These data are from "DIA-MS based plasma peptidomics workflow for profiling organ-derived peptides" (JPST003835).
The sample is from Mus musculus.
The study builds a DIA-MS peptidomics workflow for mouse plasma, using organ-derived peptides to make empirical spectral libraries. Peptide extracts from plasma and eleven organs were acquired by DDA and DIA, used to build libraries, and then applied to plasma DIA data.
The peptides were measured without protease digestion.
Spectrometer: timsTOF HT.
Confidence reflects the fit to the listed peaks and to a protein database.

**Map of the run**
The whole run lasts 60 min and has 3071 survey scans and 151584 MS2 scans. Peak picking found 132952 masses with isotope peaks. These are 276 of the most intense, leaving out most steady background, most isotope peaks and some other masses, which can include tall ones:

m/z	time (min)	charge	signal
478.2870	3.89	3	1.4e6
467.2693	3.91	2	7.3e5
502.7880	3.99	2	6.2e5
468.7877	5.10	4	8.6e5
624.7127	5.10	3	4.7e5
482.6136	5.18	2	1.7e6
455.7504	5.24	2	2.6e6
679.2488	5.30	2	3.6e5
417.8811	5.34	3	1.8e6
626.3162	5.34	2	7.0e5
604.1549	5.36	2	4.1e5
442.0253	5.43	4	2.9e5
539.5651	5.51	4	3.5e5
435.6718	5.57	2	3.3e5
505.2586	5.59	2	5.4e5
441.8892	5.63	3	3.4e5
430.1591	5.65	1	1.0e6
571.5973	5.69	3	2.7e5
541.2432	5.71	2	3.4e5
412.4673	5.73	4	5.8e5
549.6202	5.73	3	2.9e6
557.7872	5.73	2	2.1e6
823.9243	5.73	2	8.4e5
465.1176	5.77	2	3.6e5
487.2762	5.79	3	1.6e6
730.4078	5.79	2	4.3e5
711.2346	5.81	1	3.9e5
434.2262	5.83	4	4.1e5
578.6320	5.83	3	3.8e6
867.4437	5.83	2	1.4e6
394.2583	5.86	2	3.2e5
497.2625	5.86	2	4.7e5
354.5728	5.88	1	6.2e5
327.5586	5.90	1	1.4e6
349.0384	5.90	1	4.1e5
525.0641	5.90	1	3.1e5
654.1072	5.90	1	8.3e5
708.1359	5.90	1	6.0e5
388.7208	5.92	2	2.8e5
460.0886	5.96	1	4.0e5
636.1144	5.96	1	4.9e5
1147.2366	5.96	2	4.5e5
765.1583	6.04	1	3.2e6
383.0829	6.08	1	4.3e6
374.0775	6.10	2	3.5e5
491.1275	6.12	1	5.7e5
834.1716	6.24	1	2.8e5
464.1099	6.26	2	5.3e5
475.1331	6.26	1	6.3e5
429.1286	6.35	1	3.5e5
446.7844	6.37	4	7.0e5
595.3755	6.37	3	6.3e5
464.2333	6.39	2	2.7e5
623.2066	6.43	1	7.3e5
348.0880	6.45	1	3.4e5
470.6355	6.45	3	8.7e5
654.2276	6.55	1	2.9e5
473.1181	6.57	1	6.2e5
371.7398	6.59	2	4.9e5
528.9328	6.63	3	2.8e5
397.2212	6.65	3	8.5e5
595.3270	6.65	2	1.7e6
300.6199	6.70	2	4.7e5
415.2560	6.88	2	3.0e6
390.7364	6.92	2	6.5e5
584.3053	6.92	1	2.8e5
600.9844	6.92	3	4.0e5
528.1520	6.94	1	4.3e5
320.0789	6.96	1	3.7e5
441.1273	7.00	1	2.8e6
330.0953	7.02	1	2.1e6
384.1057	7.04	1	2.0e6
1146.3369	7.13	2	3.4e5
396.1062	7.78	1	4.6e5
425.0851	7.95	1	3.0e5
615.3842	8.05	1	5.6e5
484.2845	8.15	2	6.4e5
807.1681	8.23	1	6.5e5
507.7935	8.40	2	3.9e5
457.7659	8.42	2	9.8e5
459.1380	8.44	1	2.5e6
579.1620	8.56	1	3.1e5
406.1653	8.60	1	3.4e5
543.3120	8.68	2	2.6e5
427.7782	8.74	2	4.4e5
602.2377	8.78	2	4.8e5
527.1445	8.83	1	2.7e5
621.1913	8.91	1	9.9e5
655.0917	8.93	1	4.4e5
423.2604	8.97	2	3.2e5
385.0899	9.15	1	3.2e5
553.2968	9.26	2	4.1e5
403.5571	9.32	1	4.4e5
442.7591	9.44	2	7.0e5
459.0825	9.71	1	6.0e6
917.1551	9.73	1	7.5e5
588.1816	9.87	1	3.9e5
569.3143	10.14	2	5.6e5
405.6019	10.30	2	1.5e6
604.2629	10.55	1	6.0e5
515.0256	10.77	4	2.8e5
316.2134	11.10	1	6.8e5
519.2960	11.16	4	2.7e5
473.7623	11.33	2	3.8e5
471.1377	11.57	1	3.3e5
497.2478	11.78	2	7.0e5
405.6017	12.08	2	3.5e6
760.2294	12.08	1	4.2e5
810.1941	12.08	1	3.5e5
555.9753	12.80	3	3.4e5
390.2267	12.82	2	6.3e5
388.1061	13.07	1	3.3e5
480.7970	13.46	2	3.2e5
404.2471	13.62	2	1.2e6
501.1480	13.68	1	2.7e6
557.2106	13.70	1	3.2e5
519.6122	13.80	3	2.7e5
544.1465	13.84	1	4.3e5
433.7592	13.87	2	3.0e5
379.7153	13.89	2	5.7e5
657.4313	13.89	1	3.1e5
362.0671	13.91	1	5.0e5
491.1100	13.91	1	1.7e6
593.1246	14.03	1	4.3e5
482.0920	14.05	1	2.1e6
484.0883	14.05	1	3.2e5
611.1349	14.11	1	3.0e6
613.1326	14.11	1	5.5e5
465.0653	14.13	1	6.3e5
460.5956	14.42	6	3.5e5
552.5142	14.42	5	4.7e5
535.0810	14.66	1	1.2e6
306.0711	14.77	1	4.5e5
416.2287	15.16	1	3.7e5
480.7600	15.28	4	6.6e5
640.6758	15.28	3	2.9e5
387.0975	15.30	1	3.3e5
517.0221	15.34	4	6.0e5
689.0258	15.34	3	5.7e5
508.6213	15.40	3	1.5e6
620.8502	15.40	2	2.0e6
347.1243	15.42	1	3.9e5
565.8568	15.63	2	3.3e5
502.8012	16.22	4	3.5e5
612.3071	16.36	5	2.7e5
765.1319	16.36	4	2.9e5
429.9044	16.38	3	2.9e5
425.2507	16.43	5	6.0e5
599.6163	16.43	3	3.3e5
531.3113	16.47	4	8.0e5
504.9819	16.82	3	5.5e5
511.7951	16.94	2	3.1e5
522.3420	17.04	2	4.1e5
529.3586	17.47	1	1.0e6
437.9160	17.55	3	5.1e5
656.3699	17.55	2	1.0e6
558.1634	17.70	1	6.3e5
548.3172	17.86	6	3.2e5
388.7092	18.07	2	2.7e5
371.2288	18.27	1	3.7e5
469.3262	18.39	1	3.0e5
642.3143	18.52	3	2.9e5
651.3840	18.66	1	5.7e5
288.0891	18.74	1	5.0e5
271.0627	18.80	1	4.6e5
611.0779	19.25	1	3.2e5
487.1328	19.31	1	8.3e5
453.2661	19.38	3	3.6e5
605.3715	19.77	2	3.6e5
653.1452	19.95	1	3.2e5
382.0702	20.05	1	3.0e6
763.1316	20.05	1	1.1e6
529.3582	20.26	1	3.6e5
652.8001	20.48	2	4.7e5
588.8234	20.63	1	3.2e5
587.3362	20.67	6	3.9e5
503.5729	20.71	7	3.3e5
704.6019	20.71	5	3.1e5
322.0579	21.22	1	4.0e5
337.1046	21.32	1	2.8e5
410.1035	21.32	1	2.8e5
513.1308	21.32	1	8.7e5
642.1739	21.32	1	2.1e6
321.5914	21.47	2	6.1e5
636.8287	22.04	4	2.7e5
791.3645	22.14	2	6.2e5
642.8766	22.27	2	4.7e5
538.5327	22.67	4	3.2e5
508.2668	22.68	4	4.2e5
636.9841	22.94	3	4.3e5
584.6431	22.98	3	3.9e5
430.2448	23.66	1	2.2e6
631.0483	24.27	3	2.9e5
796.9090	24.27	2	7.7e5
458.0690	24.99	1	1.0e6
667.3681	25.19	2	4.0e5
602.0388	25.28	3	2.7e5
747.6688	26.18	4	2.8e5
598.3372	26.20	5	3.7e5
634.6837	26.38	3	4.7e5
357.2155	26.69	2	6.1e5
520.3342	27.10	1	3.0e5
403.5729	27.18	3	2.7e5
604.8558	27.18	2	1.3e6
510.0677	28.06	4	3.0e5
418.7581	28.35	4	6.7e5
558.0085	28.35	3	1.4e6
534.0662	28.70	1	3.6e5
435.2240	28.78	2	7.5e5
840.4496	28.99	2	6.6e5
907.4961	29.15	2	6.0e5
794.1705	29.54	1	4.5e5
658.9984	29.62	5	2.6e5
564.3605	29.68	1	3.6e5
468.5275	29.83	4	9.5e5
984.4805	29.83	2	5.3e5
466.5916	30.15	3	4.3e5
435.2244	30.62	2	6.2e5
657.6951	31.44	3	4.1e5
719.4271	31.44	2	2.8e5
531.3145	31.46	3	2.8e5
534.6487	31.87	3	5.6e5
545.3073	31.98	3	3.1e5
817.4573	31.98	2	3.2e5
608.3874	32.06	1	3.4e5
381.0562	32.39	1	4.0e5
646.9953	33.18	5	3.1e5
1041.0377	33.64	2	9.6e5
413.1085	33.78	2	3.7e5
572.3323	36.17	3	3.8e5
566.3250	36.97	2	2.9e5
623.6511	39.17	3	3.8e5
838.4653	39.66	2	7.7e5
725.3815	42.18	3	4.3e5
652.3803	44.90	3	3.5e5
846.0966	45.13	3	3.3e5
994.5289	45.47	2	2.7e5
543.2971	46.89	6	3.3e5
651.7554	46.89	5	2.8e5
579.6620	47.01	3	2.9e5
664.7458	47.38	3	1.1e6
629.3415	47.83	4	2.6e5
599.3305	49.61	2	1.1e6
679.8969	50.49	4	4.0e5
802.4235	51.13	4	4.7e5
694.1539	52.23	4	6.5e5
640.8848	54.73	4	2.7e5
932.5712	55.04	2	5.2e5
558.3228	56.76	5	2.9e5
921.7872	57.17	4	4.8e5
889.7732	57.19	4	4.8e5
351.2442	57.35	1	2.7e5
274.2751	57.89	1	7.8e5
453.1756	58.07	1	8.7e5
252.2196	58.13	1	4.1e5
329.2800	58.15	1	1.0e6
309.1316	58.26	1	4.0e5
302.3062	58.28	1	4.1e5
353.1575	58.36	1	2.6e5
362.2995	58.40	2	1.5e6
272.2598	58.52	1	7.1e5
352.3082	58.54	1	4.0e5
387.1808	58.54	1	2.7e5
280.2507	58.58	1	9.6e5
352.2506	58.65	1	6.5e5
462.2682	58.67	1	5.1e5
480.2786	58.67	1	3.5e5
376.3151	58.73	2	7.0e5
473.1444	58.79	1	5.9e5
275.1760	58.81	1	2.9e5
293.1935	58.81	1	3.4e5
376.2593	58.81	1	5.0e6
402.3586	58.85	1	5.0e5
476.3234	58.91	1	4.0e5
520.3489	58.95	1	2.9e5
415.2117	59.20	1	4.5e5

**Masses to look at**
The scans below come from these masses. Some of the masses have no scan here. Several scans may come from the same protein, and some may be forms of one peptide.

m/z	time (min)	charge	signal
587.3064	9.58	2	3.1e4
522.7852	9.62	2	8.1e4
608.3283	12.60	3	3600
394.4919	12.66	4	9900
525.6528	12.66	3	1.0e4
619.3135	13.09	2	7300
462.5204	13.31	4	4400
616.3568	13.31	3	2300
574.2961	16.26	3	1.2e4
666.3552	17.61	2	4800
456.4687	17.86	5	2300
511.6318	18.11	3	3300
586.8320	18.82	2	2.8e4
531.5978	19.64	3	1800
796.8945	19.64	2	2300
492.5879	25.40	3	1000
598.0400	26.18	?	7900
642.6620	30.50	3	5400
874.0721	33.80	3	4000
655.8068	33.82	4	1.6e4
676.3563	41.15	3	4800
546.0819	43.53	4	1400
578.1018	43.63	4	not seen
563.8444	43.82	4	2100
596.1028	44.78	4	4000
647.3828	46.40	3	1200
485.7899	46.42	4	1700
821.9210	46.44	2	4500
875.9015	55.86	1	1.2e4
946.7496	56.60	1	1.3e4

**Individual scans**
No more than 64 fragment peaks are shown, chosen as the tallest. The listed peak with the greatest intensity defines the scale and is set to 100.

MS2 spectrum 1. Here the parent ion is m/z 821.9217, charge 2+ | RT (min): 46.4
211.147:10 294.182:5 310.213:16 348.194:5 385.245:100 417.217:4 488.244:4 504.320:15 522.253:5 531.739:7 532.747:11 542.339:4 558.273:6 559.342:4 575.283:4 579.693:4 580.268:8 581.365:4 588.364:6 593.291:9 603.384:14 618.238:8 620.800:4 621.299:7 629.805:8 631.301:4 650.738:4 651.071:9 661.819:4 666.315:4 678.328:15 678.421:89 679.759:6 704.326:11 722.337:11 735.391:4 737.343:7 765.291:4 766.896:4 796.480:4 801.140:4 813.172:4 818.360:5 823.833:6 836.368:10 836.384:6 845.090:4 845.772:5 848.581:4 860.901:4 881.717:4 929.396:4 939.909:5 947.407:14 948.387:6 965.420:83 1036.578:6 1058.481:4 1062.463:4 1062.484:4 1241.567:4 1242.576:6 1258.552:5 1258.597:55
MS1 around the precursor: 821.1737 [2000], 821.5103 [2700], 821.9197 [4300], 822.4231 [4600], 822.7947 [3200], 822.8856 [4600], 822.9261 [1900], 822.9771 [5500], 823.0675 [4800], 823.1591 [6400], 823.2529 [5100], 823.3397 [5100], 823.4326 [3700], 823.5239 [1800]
Assignments:
385.245  y4
581.365  y6
678.421  y7
348.194  b3
522.253  b5
593.291  b6
722.337  b7
836.384  b8
965.420  b9
1062.484  b10
1258.597  b12
417.217  b4-H2O
575.283  b6-H2O
704.326  b7-H2O
818.360  b8-H2O
947.407  b9-H2O
948.387  b9-NH3
1241.567  b12-NH3
294.182  internal-PPV
310.213  internal-VPL
504.320  internal-PPVPL
603.384  internal-PPVPLV
1242.576  b12-NH3 iso1
Peptide call: SLFSSAENEPPVPLVG, secure

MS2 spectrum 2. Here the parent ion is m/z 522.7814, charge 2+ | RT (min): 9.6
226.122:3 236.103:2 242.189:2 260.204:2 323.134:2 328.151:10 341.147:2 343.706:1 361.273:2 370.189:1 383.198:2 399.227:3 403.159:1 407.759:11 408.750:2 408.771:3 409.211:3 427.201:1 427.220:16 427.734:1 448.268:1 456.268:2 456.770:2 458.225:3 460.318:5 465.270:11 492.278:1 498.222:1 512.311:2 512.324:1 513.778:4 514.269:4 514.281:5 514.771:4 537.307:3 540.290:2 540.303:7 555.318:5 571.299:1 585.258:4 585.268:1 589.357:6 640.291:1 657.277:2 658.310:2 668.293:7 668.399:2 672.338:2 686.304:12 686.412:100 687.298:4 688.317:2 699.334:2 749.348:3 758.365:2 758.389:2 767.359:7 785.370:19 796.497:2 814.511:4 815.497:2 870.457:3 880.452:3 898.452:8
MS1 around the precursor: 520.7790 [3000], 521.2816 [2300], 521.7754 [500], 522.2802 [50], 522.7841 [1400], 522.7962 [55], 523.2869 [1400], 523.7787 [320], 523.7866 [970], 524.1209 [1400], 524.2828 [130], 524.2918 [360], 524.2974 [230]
Assignments:
460.318  y4
589.357  y5
686.412  y6
343.706  y6^2
814.511  y7
407.759  y7^2
465.270  y8^2
585.258  b5
686.304  b6
785.370  b7
898.452  b8
242.189  y2-H2O
668.399  y6-H2O
796.497  y7-H2O
456.268  y8-H2O^2
341.147  b3-H2O
668.293  b6-H2O
767.359  b7-H2O
880.452  b8-H2O
658.310  a6
870.457  a8
513.778  p-H2O^2
514.269  p-NH3^2
328.151  internal-PET
427.220  internal-PETV
540.303  internal-PETVI
456.770  y8-H2O^2 iso1
514.281  p-H2O^2 iso1
514.771  p-NH3^2 iso1
Peptide call: DDKPETVIK, secure

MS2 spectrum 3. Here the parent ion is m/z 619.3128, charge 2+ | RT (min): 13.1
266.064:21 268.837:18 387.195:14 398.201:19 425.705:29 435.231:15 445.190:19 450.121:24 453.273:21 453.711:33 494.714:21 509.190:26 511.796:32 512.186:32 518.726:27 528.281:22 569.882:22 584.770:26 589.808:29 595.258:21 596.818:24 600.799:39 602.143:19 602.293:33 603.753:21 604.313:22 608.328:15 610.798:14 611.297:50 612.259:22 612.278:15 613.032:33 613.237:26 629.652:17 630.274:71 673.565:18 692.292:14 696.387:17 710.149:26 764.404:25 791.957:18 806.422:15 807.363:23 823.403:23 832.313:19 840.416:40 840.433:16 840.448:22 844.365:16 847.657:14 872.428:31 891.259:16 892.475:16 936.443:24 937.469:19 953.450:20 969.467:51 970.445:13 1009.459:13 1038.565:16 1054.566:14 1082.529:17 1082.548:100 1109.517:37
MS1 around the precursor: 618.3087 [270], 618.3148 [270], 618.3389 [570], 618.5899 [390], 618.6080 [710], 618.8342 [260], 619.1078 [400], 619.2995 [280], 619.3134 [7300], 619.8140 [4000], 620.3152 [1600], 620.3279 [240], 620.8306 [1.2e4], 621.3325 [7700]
Assignments:
398.201  y3
937.469  y8
1109.517  y10
630.274  b6
840.416  b8
969.467  b9
1082.548  b10
610.798  p-NH3^2
Peptide call: KGDNQSPIELH, secure

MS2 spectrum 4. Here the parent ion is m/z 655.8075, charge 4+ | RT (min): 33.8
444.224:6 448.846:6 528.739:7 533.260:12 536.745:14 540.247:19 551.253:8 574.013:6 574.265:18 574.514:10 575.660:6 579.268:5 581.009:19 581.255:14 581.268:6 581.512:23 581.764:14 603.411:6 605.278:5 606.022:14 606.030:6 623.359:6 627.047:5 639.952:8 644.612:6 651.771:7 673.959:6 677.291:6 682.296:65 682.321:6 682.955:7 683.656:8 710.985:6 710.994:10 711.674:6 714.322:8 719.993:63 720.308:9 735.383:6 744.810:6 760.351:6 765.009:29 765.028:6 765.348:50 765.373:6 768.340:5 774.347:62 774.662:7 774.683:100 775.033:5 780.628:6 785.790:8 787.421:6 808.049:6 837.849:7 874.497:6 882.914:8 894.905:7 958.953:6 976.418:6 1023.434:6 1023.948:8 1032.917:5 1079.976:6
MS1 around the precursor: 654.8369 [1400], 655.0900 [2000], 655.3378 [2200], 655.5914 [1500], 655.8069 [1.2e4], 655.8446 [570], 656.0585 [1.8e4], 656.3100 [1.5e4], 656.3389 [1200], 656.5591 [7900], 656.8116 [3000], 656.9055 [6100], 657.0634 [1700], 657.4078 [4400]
Assignments:
536.745  b9^2
682.296  b17^3
719.993  b18^3
774.347  b19^3
1023.948  y18-NH3^2
540.247  b4-NH3
444.224  internal-KEW
774.683  b19^3 iso1
Peptide call: (ac)-AKEWGYASHNGPDHWHELYPIA, uncertain

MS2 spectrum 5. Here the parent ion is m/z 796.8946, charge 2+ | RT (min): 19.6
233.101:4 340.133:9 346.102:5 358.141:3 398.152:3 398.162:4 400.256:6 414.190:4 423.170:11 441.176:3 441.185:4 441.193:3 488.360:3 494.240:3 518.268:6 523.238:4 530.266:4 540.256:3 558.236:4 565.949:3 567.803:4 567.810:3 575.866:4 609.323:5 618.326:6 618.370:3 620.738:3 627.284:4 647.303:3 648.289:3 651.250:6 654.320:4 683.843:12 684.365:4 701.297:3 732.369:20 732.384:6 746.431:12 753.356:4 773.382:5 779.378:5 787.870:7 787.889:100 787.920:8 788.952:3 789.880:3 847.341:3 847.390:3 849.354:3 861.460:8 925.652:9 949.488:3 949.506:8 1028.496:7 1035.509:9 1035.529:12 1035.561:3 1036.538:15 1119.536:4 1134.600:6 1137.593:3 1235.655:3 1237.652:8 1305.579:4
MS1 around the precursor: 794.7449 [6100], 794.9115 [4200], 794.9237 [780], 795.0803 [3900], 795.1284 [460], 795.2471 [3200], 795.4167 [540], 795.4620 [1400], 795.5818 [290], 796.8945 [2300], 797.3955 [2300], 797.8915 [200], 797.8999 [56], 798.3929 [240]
Assignments:
618.370  y5
746.431  y6
861.460  y7
1035.529  y9
518.268  y9^2
1134.600  y10
567.803  y10^2
1235.655  y11
618.326  y11^2
683.843  y12^2
732.369  y13^2
358.141  b3
847.341  b8
1305.579  b12
609.323  y11-H2O^2
340.133  b3-H2O
441.176  b4-H2O
540.256  b5-H2O
627.284  b6-H2O
787.889  p-H2O^2
1036.538  y9 iso1
Peptide call: EPMTVSSDQMAKLR, secure

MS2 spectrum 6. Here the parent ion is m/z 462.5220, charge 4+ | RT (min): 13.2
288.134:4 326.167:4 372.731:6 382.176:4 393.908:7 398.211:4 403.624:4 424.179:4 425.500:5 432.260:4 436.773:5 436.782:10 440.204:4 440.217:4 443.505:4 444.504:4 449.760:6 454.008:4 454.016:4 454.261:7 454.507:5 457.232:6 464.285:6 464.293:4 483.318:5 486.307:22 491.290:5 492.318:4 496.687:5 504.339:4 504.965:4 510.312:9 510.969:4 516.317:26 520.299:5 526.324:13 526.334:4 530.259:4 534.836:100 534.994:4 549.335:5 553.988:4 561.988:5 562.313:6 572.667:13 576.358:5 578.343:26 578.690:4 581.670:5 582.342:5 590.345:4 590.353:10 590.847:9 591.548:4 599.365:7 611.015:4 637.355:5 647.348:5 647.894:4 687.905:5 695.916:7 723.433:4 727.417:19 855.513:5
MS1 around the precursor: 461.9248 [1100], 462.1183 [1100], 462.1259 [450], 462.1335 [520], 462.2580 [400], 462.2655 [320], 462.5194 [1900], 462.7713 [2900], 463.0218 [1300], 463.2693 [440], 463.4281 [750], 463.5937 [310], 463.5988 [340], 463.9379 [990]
Assignments:
432.260  y4
372.731  y7^2
436.773  y8^2
486.307  y9^2
534.836  y10^2
695.916  y13^2
464.285  y13^3
516.317  y14^3
578.343  y15^3
457.232  b3
326.167  b5^2
727.417  y7-NH3
855.513  y8-NH3
526.324  y10-NH3^2
590.353  y11-NH3^2
440.204  b3-NH3
Peptide call: NWRPPQPVKGRVVRAS, secure

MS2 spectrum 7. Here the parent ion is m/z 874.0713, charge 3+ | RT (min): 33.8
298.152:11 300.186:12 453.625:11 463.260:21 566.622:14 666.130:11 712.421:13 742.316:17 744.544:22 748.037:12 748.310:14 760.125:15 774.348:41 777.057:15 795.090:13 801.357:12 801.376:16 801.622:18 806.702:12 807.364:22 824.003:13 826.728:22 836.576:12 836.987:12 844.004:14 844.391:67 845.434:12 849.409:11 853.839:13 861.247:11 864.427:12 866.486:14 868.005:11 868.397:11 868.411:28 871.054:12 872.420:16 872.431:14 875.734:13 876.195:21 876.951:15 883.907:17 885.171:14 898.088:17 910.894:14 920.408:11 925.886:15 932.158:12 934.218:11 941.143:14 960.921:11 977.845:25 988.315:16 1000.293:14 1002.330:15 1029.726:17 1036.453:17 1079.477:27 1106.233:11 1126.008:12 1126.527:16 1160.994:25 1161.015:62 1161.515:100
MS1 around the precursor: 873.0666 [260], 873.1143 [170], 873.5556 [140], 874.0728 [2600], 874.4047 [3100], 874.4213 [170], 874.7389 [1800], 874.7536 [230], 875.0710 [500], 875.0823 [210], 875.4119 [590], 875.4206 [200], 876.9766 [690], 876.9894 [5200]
Assignments:
300.186  y3
463.260  y4
1079.477  b18^2
1161.015  b19^2
868.397  p-NH3^3
1161.515  b19^2 iso1
Peptide call: (ac)-AKEWGYASHNGPDHWHELYPIA, uncertain

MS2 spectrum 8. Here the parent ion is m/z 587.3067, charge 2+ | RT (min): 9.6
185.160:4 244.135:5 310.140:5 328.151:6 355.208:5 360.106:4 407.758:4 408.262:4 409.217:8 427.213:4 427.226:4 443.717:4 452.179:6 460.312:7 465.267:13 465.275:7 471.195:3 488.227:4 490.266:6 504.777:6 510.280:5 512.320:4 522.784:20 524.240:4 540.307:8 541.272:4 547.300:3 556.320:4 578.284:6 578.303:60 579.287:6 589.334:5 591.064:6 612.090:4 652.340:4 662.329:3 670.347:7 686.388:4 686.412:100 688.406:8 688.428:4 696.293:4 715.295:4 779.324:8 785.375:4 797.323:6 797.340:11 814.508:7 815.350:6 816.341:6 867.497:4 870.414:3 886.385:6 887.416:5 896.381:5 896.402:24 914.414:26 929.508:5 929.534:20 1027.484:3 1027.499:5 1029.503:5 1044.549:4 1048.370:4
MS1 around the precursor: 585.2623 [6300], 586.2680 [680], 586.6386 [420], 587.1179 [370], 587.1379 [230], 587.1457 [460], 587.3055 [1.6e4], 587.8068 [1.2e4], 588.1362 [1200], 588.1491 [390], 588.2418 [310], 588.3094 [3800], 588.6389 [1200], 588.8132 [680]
Compared with scan 2, this peptide measures about 129.05 Da heavier. The peaks in common include scan 2's y4, y6, y7, y7^2 and y8^2. Shifted by that mass: scan 2's b6 to 815.350 (b7 here), b7 to 914.414 (b8 here), b8 to 1027.499 (b9 here).
Assignments:
460.312  y4
686.412  y6
814.508  y7
407.758  y7^2
929.534  y8
465.267  y8^2
1044.549  y9
522.784  y9^2
360.106  b3
815.350  b7
914.414  b8
1027.499  b9
696.293  b6-H2O
896.402  b8-H2O
578.303  p-H2O^2
310.140  internal-PET-H2O
328.151  internal-PET
540.307  internal-PETVI
Peptide call: EDDKPETVIK, secure

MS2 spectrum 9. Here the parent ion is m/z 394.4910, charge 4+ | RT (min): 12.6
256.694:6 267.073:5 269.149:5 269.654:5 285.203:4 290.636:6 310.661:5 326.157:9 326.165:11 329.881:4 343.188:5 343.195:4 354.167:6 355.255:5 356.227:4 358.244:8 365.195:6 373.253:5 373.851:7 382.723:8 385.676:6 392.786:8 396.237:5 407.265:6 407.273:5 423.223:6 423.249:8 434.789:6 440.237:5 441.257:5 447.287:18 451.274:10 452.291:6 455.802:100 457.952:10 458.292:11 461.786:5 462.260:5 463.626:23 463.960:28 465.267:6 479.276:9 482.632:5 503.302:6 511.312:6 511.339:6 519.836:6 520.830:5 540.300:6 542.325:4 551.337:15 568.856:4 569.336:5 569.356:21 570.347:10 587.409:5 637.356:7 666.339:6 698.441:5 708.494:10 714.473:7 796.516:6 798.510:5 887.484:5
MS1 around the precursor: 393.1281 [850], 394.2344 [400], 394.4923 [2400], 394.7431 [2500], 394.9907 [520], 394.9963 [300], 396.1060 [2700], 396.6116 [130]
Assignments:
373.253  y3
714.473  y6
407.273  y7^2
455.802  y8^2
519.836  y9^2
463.626  y12^3
343.188  b2
440.237  b3
269.149  b4^2
356.227  y3-NH3
569.356  y5-NH3
796.516  y7-NH3
447.287  y8-NH3^2
511.312  y9-NH3^2
326.165  b2-NH3
479.276  internal-RPPQ
463.960  y12^3 iso1
Peptide call: WRPPQPVKGRVVR, secure

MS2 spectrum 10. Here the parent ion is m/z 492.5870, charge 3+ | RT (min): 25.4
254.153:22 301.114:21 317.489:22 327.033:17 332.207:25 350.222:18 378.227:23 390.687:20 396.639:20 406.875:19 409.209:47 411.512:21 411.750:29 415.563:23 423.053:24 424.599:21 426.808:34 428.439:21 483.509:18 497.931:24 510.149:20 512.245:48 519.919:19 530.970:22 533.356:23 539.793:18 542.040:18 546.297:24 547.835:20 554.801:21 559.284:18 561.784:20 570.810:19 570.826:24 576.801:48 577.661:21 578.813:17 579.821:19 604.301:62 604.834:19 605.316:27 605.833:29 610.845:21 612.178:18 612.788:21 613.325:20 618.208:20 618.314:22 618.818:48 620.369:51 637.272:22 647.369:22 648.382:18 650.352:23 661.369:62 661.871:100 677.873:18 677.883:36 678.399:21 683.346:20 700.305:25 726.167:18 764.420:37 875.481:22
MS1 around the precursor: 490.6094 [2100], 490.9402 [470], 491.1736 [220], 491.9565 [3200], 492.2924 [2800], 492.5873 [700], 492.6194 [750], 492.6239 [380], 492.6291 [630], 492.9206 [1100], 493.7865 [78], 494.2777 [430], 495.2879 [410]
Assignments:
350.222  b3
650.352  b5
875.481  b7
576.801  b9^2
332.207  b3-H2O
618.314  b10-H2O^2
618.818  b10-NH3^2
Peptide call: LVHWNPKYNTFG, probable

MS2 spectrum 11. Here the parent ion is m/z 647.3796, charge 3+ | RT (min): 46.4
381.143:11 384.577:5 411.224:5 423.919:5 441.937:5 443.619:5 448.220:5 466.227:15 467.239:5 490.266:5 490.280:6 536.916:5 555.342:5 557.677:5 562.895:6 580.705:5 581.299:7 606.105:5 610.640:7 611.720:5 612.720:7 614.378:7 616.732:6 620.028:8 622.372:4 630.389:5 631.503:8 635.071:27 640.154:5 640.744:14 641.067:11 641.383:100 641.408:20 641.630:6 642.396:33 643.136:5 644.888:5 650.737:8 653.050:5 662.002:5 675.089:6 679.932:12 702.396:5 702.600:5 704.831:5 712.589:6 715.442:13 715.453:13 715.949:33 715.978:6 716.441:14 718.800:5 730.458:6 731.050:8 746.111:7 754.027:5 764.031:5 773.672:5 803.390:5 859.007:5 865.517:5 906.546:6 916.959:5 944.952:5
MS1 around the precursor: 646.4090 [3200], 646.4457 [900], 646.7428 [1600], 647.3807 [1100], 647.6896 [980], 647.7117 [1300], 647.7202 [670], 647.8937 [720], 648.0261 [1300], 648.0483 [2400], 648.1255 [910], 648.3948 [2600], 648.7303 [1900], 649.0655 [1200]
Assignments:
730.458  y6
630.389  y11^2
679.932  y12^2
715.453  y13^2
906.546  y17^2
381.143  b4-NH3
641.383  p-H2O^3
Peptide call: QPDGIAVVGIFLKIGREK, probable

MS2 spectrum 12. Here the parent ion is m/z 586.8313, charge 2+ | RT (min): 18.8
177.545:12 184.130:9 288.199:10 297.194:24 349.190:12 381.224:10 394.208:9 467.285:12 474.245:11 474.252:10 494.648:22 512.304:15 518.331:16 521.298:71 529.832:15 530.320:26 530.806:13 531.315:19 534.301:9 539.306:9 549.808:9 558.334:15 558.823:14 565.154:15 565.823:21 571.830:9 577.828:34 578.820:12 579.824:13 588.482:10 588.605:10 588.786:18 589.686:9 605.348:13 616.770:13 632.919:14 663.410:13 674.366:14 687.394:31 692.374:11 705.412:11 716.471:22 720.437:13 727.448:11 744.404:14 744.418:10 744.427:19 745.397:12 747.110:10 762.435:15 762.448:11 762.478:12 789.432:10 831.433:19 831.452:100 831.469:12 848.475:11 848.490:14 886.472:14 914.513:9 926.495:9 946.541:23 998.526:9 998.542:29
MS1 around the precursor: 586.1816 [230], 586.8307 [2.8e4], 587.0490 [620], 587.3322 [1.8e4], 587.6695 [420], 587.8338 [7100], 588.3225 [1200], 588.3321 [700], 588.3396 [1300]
Assignments:
288.199  y2
381.224  y6^2
848.475  y7
998.542  b10
687.394  y5-NH3
744.418  y6-NH3
831.452  y7-NH3
521.298  y9-NH3^2
549.808  y10-NH3^2
394.208  b5-H2O
577.828  p-H2O^2
474.245  internal-GPYR
Peptide call: GGPLSGPYRLR, probable

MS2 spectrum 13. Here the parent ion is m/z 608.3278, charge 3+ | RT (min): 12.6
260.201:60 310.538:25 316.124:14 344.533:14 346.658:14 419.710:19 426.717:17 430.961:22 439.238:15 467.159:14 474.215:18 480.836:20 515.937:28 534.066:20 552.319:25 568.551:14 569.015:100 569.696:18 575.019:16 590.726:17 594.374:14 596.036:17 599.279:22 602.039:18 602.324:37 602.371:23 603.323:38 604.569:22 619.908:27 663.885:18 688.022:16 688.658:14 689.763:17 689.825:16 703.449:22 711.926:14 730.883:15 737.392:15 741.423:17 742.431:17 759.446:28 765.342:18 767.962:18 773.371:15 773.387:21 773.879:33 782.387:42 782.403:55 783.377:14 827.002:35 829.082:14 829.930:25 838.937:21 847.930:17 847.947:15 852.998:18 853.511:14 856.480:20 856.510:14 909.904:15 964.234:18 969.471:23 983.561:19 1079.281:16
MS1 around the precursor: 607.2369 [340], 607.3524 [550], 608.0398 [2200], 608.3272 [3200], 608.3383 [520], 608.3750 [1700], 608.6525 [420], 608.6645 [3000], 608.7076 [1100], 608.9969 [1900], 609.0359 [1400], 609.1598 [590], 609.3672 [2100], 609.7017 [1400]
Assignments:
260.201  y2
741.423  y6
983.561  y8
847.947  y15^2
969.471  b9
782.387  b14^2
838.937  b15^2
773.387  b14-H2O^2
773.879  b14-NH3^2
829.930  b15-H2O^2
602.324  p-H2O^3
Peptide call: KGDNQSPIELHTKDIK, probable

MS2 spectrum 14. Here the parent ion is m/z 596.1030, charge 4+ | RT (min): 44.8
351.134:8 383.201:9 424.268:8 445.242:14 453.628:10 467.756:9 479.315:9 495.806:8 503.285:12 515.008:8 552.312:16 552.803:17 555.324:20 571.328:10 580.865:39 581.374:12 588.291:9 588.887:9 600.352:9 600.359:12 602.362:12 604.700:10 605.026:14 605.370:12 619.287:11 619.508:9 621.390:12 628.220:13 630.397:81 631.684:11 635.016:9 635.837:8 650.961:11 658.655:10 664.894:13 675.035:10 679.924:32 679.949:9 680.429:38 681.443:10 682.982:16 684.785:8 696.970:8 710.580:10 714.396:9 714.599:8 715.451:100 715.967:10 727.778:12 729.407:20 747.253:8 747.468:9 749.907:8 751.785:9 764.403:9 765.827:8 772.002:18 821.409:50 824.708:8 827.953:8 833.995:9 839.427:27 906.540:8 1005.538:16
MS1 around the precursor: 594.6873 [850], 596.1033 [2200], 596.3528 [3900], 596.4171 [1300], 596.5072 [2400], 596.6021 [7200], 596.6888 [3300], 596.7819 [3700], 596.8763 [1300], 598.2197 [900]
Relative to scan 11, the neutral mass is about 441.27 Da heavier. Shared peaks include that scan's y11^2, y12^2, y13^2 and y17^2.
Assignments:
602.362  y5
495.806  y8^2
580.865  y10^2
630.397  y11^2
679.924  y12^2
453.628  y12^3
715.451  y13^2
772.002  y14^2
906.540  y17^2
604.700  y17^3
727.778  y20^3
839.427  b8
621.390  y11-H2O^2
552.312  b5-H2O
764.403  b7-H2O
821.409  b8-H2O
467.756  b9-H2O^2
1005.538  b10-H2O
552.803  b11-H2O^2
680.429  y12^2 iso1
Peptide call: EALKQPDGIAVVGIFLKIGREK, probable

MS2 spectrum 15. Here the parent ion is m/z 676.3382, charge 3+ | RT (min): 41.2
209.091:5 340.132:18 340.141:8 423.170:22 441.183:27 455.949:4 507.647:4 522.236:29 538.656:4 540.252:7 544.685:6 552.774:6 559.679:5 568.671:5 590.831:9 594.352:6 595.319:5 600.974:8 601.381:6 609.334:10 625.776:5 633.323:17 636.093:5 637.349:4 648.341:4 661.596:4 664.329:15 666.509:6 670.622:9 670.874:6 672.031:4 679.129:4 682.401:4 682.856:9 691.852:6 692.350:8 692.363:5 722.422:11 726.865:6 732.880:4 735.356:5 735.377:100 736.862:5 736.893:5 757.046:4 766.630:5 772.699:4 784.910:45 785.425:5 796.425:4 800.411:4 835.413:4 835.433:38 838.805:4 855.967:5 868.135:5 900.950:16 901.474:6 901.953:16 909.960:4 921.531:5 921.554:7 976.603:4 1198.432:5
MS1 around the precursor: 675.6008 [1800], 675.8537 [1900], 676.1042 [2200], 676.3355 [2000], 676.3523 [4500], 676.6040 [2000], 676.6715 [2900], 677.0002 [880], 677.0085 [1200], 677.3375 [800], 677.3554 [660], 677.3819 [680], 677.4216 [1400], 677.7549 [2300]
Compared with scan 5, this peptide measures about 434.22 Da heavier. Shifted by that mass, divided by the ion's charge: scan 5's y9^2 to 735.377 (y13^2 here), y10^2 to 784.910 (y14^2 here), y11^2 to 835.433 (y15^2 here), y12^2 to 900.950 (y16^2 here).
Assignments:
609.334  y5
722.422  y6
921.554  y8
590.831  y10^2
648.341  y11^2
691.852  y12^2
735.377  y13^2
784.910  y14^2
835.433  y15^2
900.950  y16^2
600.974  y16^3
633.323  y17^3
682.856  y12-H2O^2
726.865  y13-NH3^2
209.091  b2-H2O
340.132  b3-H2O
441.183  b4-H2O
540.252  b5-H2O
692.350  y12^2 iso1
Peptide call: EPMTVSSDQMAKLRSLFS, secure

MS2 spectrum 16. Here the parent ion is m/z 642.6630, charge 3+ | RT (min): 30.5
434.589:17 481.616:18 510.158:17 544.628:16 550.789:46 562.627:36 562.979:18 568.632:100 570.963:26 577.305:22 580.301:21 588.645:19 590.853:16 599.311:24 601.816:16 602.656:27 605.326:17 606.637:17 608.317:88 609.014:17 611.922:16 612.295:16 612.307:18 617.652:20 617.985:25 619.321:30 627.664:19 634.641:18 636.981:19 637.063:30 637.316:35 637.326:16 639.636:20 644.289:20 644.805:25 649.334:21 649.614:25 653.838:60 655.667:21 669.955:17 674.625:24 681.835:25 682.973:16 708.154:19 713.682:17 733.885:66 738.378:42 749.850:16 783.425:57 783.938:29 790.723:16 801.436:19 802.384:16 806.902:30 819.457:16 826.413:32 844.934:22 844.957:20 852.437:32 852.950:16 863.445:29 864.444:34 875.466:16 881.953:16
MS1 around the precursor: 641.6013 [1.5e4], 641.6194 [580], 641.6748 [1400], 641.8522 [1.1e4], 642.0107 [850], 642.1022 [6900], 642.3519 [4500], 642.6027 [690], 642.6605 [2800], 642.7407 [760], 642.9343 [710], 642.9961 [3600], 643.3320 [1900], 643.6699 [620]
Assignments:
826.413  y7
681.835  y11^2
738.378  y12^2
806.902  y13^2
863.445  y14^2
550.789  b9^2
599.311  b10^2
852.437  b14^2
636.981  p-NH3^3
637.316  p-NH3^3 iso1
Peptide call: AELHLVHWNPKYNTFG, probable

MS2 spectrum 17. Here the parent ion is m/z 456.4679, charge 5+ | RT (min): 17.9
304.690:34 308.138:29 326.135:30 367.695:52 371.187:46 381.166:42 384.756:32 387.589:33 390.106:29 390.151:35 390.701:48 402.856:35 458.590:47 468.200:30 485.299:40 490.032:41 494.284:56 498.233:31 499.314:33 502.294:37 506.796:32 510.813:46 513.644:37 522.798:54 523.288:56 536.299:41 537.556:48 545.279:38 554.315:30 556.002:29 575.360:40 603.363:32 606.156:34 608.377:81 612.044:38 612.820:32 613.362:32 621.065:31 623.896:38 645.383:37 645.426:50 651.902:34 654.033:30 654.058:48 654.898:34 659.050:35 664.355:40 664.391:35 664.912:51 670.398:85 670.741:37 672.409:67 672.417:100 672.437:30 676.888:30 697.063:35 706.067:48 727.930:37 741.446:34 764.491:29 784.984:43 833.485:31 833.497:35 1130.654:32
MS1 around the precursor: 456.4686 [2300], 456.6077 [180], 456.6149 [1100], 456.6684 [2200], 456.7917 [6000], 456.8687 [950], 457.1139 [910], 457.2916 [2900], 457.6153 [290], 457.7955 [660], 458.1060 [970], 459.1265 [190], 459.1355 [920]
Assignments:
623.896  y11^2
672.417  y12^2
784.984  y14^2
833.497  y15^2
556.002  y15^3
727.930  y13-NH3^2
Peptide call: VGNWRPPQPVKGRVVRASFK, uncertain

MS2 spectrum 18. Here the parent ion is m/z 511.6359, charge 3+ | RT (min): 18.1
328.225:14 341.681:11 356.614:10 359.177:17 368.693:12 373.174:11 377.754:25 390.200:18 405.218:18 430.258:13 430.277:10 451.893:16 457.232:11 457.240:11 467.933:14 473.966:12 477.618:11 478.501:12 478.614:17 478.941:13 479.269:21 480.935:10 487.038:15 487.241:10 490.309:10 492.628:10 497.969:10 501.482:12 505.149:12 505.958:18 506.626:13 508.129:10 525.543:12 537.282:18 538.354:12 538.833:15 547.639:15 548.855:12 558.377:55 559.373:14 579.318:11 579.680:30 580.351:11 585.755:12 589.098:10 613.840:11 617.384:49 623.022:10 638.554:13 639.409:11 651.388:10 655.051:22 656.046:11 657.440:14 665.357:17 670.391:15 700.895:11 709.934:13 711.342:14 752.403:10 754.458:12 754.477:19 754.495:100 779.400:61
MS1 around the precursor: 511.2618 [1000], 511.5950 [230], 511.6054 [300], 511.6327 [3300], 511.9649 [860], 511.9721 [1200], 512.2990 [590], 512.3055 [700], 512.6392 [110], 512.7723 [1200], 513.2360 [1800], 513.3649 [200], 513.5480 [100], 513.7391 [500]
Compared with scan 6, this peptide measures about 314.17 Da lighter. Shared peaks include scan 6's b3. Moved by the same mass, divided by the ion's charge: that scan's y10^2 to 377.754 (y7^2 here), y13^2 to 538.833 (y10^2 here).
Assignments:
430.277  y4
558.377  y5
657.440  y6
754.495  y7
377.754  y7^2
490.309  y9^2
538.833  y10^2
709.934  y12^2
457.232  b3
779.400  b6
390.200  b6^2
505.958  p-NH3^3
Peptide call: NWRPPQPVKGRVV, secure

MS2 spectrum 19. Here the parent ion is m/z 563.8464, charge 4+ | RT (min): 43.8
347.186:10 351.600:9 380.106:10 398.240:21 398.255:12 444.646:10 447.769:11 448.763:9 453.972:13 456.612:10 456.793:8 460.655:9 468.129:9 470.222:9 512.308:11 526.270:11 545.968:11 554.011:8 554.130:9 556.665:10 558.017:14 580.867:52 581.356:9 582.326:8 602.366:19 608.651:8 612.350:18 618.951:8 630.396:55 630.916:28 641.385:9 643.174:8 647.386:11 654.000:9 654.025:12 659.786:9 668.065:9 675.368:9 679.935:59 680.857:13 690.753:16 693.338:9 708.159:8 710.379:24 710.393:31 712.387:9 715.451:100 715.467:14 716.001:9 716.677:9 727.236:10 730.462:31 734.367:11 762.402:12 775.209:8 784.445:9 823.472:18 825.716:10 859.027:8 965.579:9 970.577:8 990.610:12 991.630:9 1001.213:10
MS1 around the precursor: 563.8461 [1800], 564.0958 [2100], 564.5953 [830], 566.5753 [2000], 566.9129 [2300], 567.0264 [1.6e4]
Against scan 14, the neutral mass is about 129.03 Da lighter. Recurring here: that scan's y5, y10^2, y11^2, y12^2 and y13^2. Moved by the same mass: scan 14's b8 to 710.393 (b7 here).
Assignments:
602.366  y5
730.462  y6
990.610  y8
580.867  y10^2
630.396  y11^2
679.935  y12^2
715.451  y13^2
970.577  y18^2
647.386  y18^3
710.393  b7
823.472  b8
347.186  b7-NH3^2
Peptide call: ALKQPDGIAVVGIFLKIGREK, probable

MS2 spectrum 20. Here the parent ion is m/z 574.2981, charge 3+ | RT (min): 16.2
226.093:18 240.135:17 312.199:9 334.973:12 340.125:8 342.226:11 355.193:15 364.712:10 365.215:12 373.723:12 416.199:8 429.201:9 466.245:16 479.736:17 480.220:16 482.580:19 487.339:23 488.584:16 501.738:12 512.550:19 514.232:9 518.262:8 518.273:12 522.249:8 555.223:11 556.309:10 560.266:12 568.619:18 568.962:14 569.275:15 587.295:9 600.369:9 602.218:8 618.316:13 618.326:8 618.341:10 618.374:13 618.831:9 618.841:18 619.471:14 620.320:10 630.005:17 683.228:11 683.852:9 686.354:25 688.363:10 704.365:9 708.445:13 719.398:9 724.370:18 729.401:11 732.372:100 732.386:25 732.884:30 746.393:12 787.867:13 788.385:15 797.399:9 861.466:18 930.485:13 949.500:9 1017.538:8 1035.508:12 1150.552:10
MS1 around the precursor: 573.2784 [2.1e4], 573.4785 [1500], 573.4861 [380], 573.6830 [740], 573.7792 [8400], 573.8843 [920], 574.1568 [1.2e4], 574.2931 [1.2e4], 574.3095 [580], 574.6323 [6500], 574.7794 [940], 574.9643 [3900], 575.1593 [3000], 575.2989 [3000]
Against scan 5, the neutral mass is about 128.10 Da heavier. The peaks in common include that scan's y5, y7, y9, y9^2, y11^2, y12^2 and y13^2.
Assignments:
487.339  y4
618.374  y5
373.723  y6^2
861.466  y7
1035.508  y9
518.262  y9^2
618.326  y11^2
683.852  y12^2
732.372  y13^2
488.584  y13^3
355.193  b3
587.295  b5
686.354  b6
729.401  y6-NH3
365.215  y6-NH3^2
930.485  y8-H2O
466.245  y8-NH3^2
788.385  y14-NH3^2
240.135  b2-H2O
569.275  b5-H2O
568.619  p-NH3^3
618.831  y11^2 iso1
Peptide call: KEPMTVSSDQMAKLR, secure

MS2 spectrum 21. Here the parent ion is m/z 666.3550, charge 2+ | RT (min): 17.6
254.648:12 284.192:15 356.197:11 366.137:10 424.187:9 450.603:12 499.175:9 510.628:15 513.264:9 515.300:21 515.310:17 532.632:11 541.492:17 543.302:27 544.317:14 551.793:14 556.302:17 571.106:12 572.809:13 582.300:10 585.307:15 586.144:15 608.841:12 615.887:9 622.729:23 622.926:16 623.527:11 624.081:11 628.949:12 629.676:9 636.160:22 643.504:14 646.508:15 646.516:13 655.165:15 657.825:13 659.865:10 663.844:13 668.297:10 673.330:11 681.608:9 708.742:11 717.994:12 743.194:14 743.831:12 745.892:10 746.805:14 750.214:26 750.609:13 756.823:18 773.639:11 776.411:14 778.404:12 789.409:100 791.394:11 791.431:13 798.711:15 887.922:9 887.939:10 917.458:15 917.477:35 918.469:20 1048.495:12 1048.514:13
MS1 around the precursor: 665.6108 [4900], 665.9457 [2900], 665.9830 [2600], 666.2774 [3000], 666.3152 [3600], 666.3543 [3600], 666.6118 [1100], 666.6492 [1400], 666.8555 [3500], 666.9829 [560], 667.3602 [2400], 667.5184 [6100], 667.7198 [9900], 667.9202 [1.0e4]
Assignments:
789.409  y9
917.477  y11
1048.514  y12
284.192  b3
543.302  b6
515.300  a6
Peptide call: AVIMGAPGSGKGTVS, uncertain

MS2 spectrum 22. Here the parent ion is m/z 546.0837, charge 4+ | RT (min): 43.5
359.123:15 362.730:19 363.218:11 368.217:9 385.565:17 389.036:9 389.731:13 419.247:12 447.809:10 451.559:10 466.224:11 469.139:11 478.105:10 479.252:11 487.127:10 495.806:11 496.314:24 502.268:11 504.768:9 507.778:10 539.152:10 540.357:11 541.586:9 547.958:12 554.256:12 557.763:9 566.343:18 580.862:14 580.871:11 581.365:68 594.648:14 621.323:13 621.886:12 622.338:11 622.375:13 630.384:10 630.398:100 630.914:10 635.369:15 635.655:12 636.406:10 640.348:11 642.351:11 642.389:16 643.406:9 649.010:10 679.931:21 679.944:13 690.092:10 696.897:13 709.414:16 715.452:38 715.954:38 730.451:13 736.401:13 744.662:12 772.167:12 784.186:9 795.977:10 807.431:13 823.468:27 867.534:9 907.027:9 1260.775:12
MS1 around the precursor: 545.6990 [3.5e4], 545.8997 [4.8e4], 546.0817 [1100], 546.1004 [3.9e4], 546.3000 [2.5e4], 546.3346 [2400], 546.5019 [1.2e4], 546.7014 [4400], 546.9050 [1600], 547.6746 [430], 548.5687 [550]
Relative to scan 19, this peptide measures about 71.05 Da lighter. Recurring here: scan 19's y6, y10^2, y11^2, y12^2 and y13^2.
Assignments:
730.451  y6
495.806  y8^2
580.862  y10^2
630.398  y11^2
679.931  y12^2
715.452  y13^2
690.092  y19^3
823.468  b8
621.886  y11-NH3^2
541.586  p-H2O^4
715.954  y13^2 iso1
Peptide call: LKQPDGIAVVGIFLKIGREK, probable

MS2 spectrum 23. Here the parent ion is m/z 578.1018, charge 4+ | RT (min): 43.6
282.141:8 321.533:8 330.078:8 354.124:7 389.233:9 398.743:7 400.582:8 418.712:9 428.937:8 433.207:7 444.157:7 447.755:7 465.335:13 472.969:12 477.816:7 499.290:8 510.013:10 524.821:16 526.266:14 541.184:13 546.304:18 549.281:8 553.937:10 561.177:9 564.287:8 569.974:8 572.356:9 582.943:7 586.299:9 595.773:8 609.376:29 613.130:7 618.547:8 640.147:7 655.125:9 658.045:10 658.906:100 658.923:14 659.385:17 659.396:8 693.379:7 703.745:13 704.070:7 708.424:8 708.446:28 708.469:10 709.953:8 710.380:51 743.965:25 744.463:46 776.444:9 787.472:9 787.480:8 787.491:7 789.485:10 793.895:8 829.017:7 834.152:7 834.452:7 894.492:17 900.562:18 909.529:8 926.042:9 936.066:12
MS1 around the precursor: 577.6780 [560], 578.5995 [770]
Compared with scan 19, this peptide measures about 57.02 Da heavier. Shared peaks include scan 19's b7. Shifted by that mass, divided by the ion's charge: that scan's y5 to 659.385 (y6 here), y6 to 787.480 (y7 here), y10^2 to 609.376 (y11^2 here), y11^2 to 658.906 (y12^2 here), y12^2 to 708.446 (y13^2 here).
Assignments:
546.304  y5
659.385  y6
787.480  y7
900.562  y8
609.376  y11^2
658.906  y12^2
708.446  y13^2
743.965  y14^2
829.017  y16^2
710.380  b7
894.492  b9
447.755  b9^2
572.356  y10-NH3^2
926.042  y18-H2O^2
Peptide call: ALKQPDGIAVVGIFLKIGREKG, probable

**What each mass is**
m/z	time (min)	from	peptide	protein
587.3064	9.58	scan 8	EDDKPETVIK	Ak3
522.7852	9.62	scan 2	DDKPETVIK	Ak3
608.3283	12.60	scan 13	KGDNQSPIELHTKDIK	Ca3
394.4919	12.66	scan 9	WRPPQPVKGRVVR	Ca3
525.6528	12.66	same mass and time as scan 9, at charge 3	WRPPQPVKGRVVR	Ca3
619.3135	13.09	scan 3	KGDNQSPIELH	Ca3
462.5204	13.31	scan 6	NWRPPQPVKGRVVRAS	Ca3
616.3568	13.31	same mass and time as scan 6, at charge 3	NWRPPQPVKGRVVRAS	Ca3
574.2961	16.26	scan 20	KEPMTVSSDQMAKLR	Ca3
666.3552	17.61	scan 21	AVIMGAPGSGKGTVS (uncertain)	Ak3, if the peptide is right
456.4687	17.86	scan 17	VGNWRPPQPVKGRVVRASFK (uncertain)	Ca3, if the peptide is right
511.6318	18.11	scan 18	NWRPPQPVKGRVV	Ca3
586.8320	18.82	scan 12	GGPLSGPYRLR	Ca3
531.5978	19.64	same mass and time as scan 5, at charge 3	EPMTVSSDQMAKLR	Ca3
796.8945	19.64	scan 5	EPMTVSSDQMAKLR	Ca3
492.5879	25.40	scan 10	LVHWNPKYNTFG	Ca3
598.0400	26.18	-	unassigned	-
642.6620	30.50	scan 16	AELHLVHWNPKYNTFG	Ca3
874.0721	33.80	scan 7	(ac)-AKEWGYASHNGPDHWHELYPIA (uncertain)	Ca3, if the peptide is right
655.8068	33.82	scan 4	(ac)-AKEWGYASHNGPDHWHELYPIA (uncertain)	Ca3, if the peptide is right
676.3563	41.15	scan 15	EPMTVSSDQMAKLRSLFS	Ca3
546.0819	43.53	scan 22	LKQPDGIAVVGIFLKIGREK	Ca3
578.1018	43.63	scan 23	ALKQPDGIAVVGIFLKIGREKG	Ca3
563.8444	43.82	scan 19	ALKQPDGIAVVGIFLKIGREK	Ca3
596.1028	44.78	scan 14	EALKQPDGIAVVGIFLKIGREK	Ca3
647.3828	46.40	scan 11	QPDGIAVVGIFLKIGREK	Ca3
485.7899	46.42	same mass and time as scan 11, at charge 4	QPDGIAVVGIFLKIGREK	Ca3
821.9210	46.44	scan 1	SLFSSAENEPPVPLVG	Ca3
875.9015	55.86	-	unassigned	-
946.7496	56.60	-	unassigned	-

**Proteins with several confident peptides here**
- Scans 1, 3, 5, 6, 9, 10, 11, 12, 13, 14, 15, 16, 18, 19, 20, 22 and 23: 17 peptides of Carbonic anhydrase 3 (Ca3, P16015). These scans cover residues 24-39, 81-91, 116-154 and 212-258 of its 260 residues. Scans 4, 7 and 17 may belong here too.
- Scans 2 and 8: 2 peptides of GTP:AMP phosphotransferase AK3, mitochondrial (Ak3, Q9WTP7). These scans cover residues 162-171 of its 227 residues. Scan 21 may belong here too.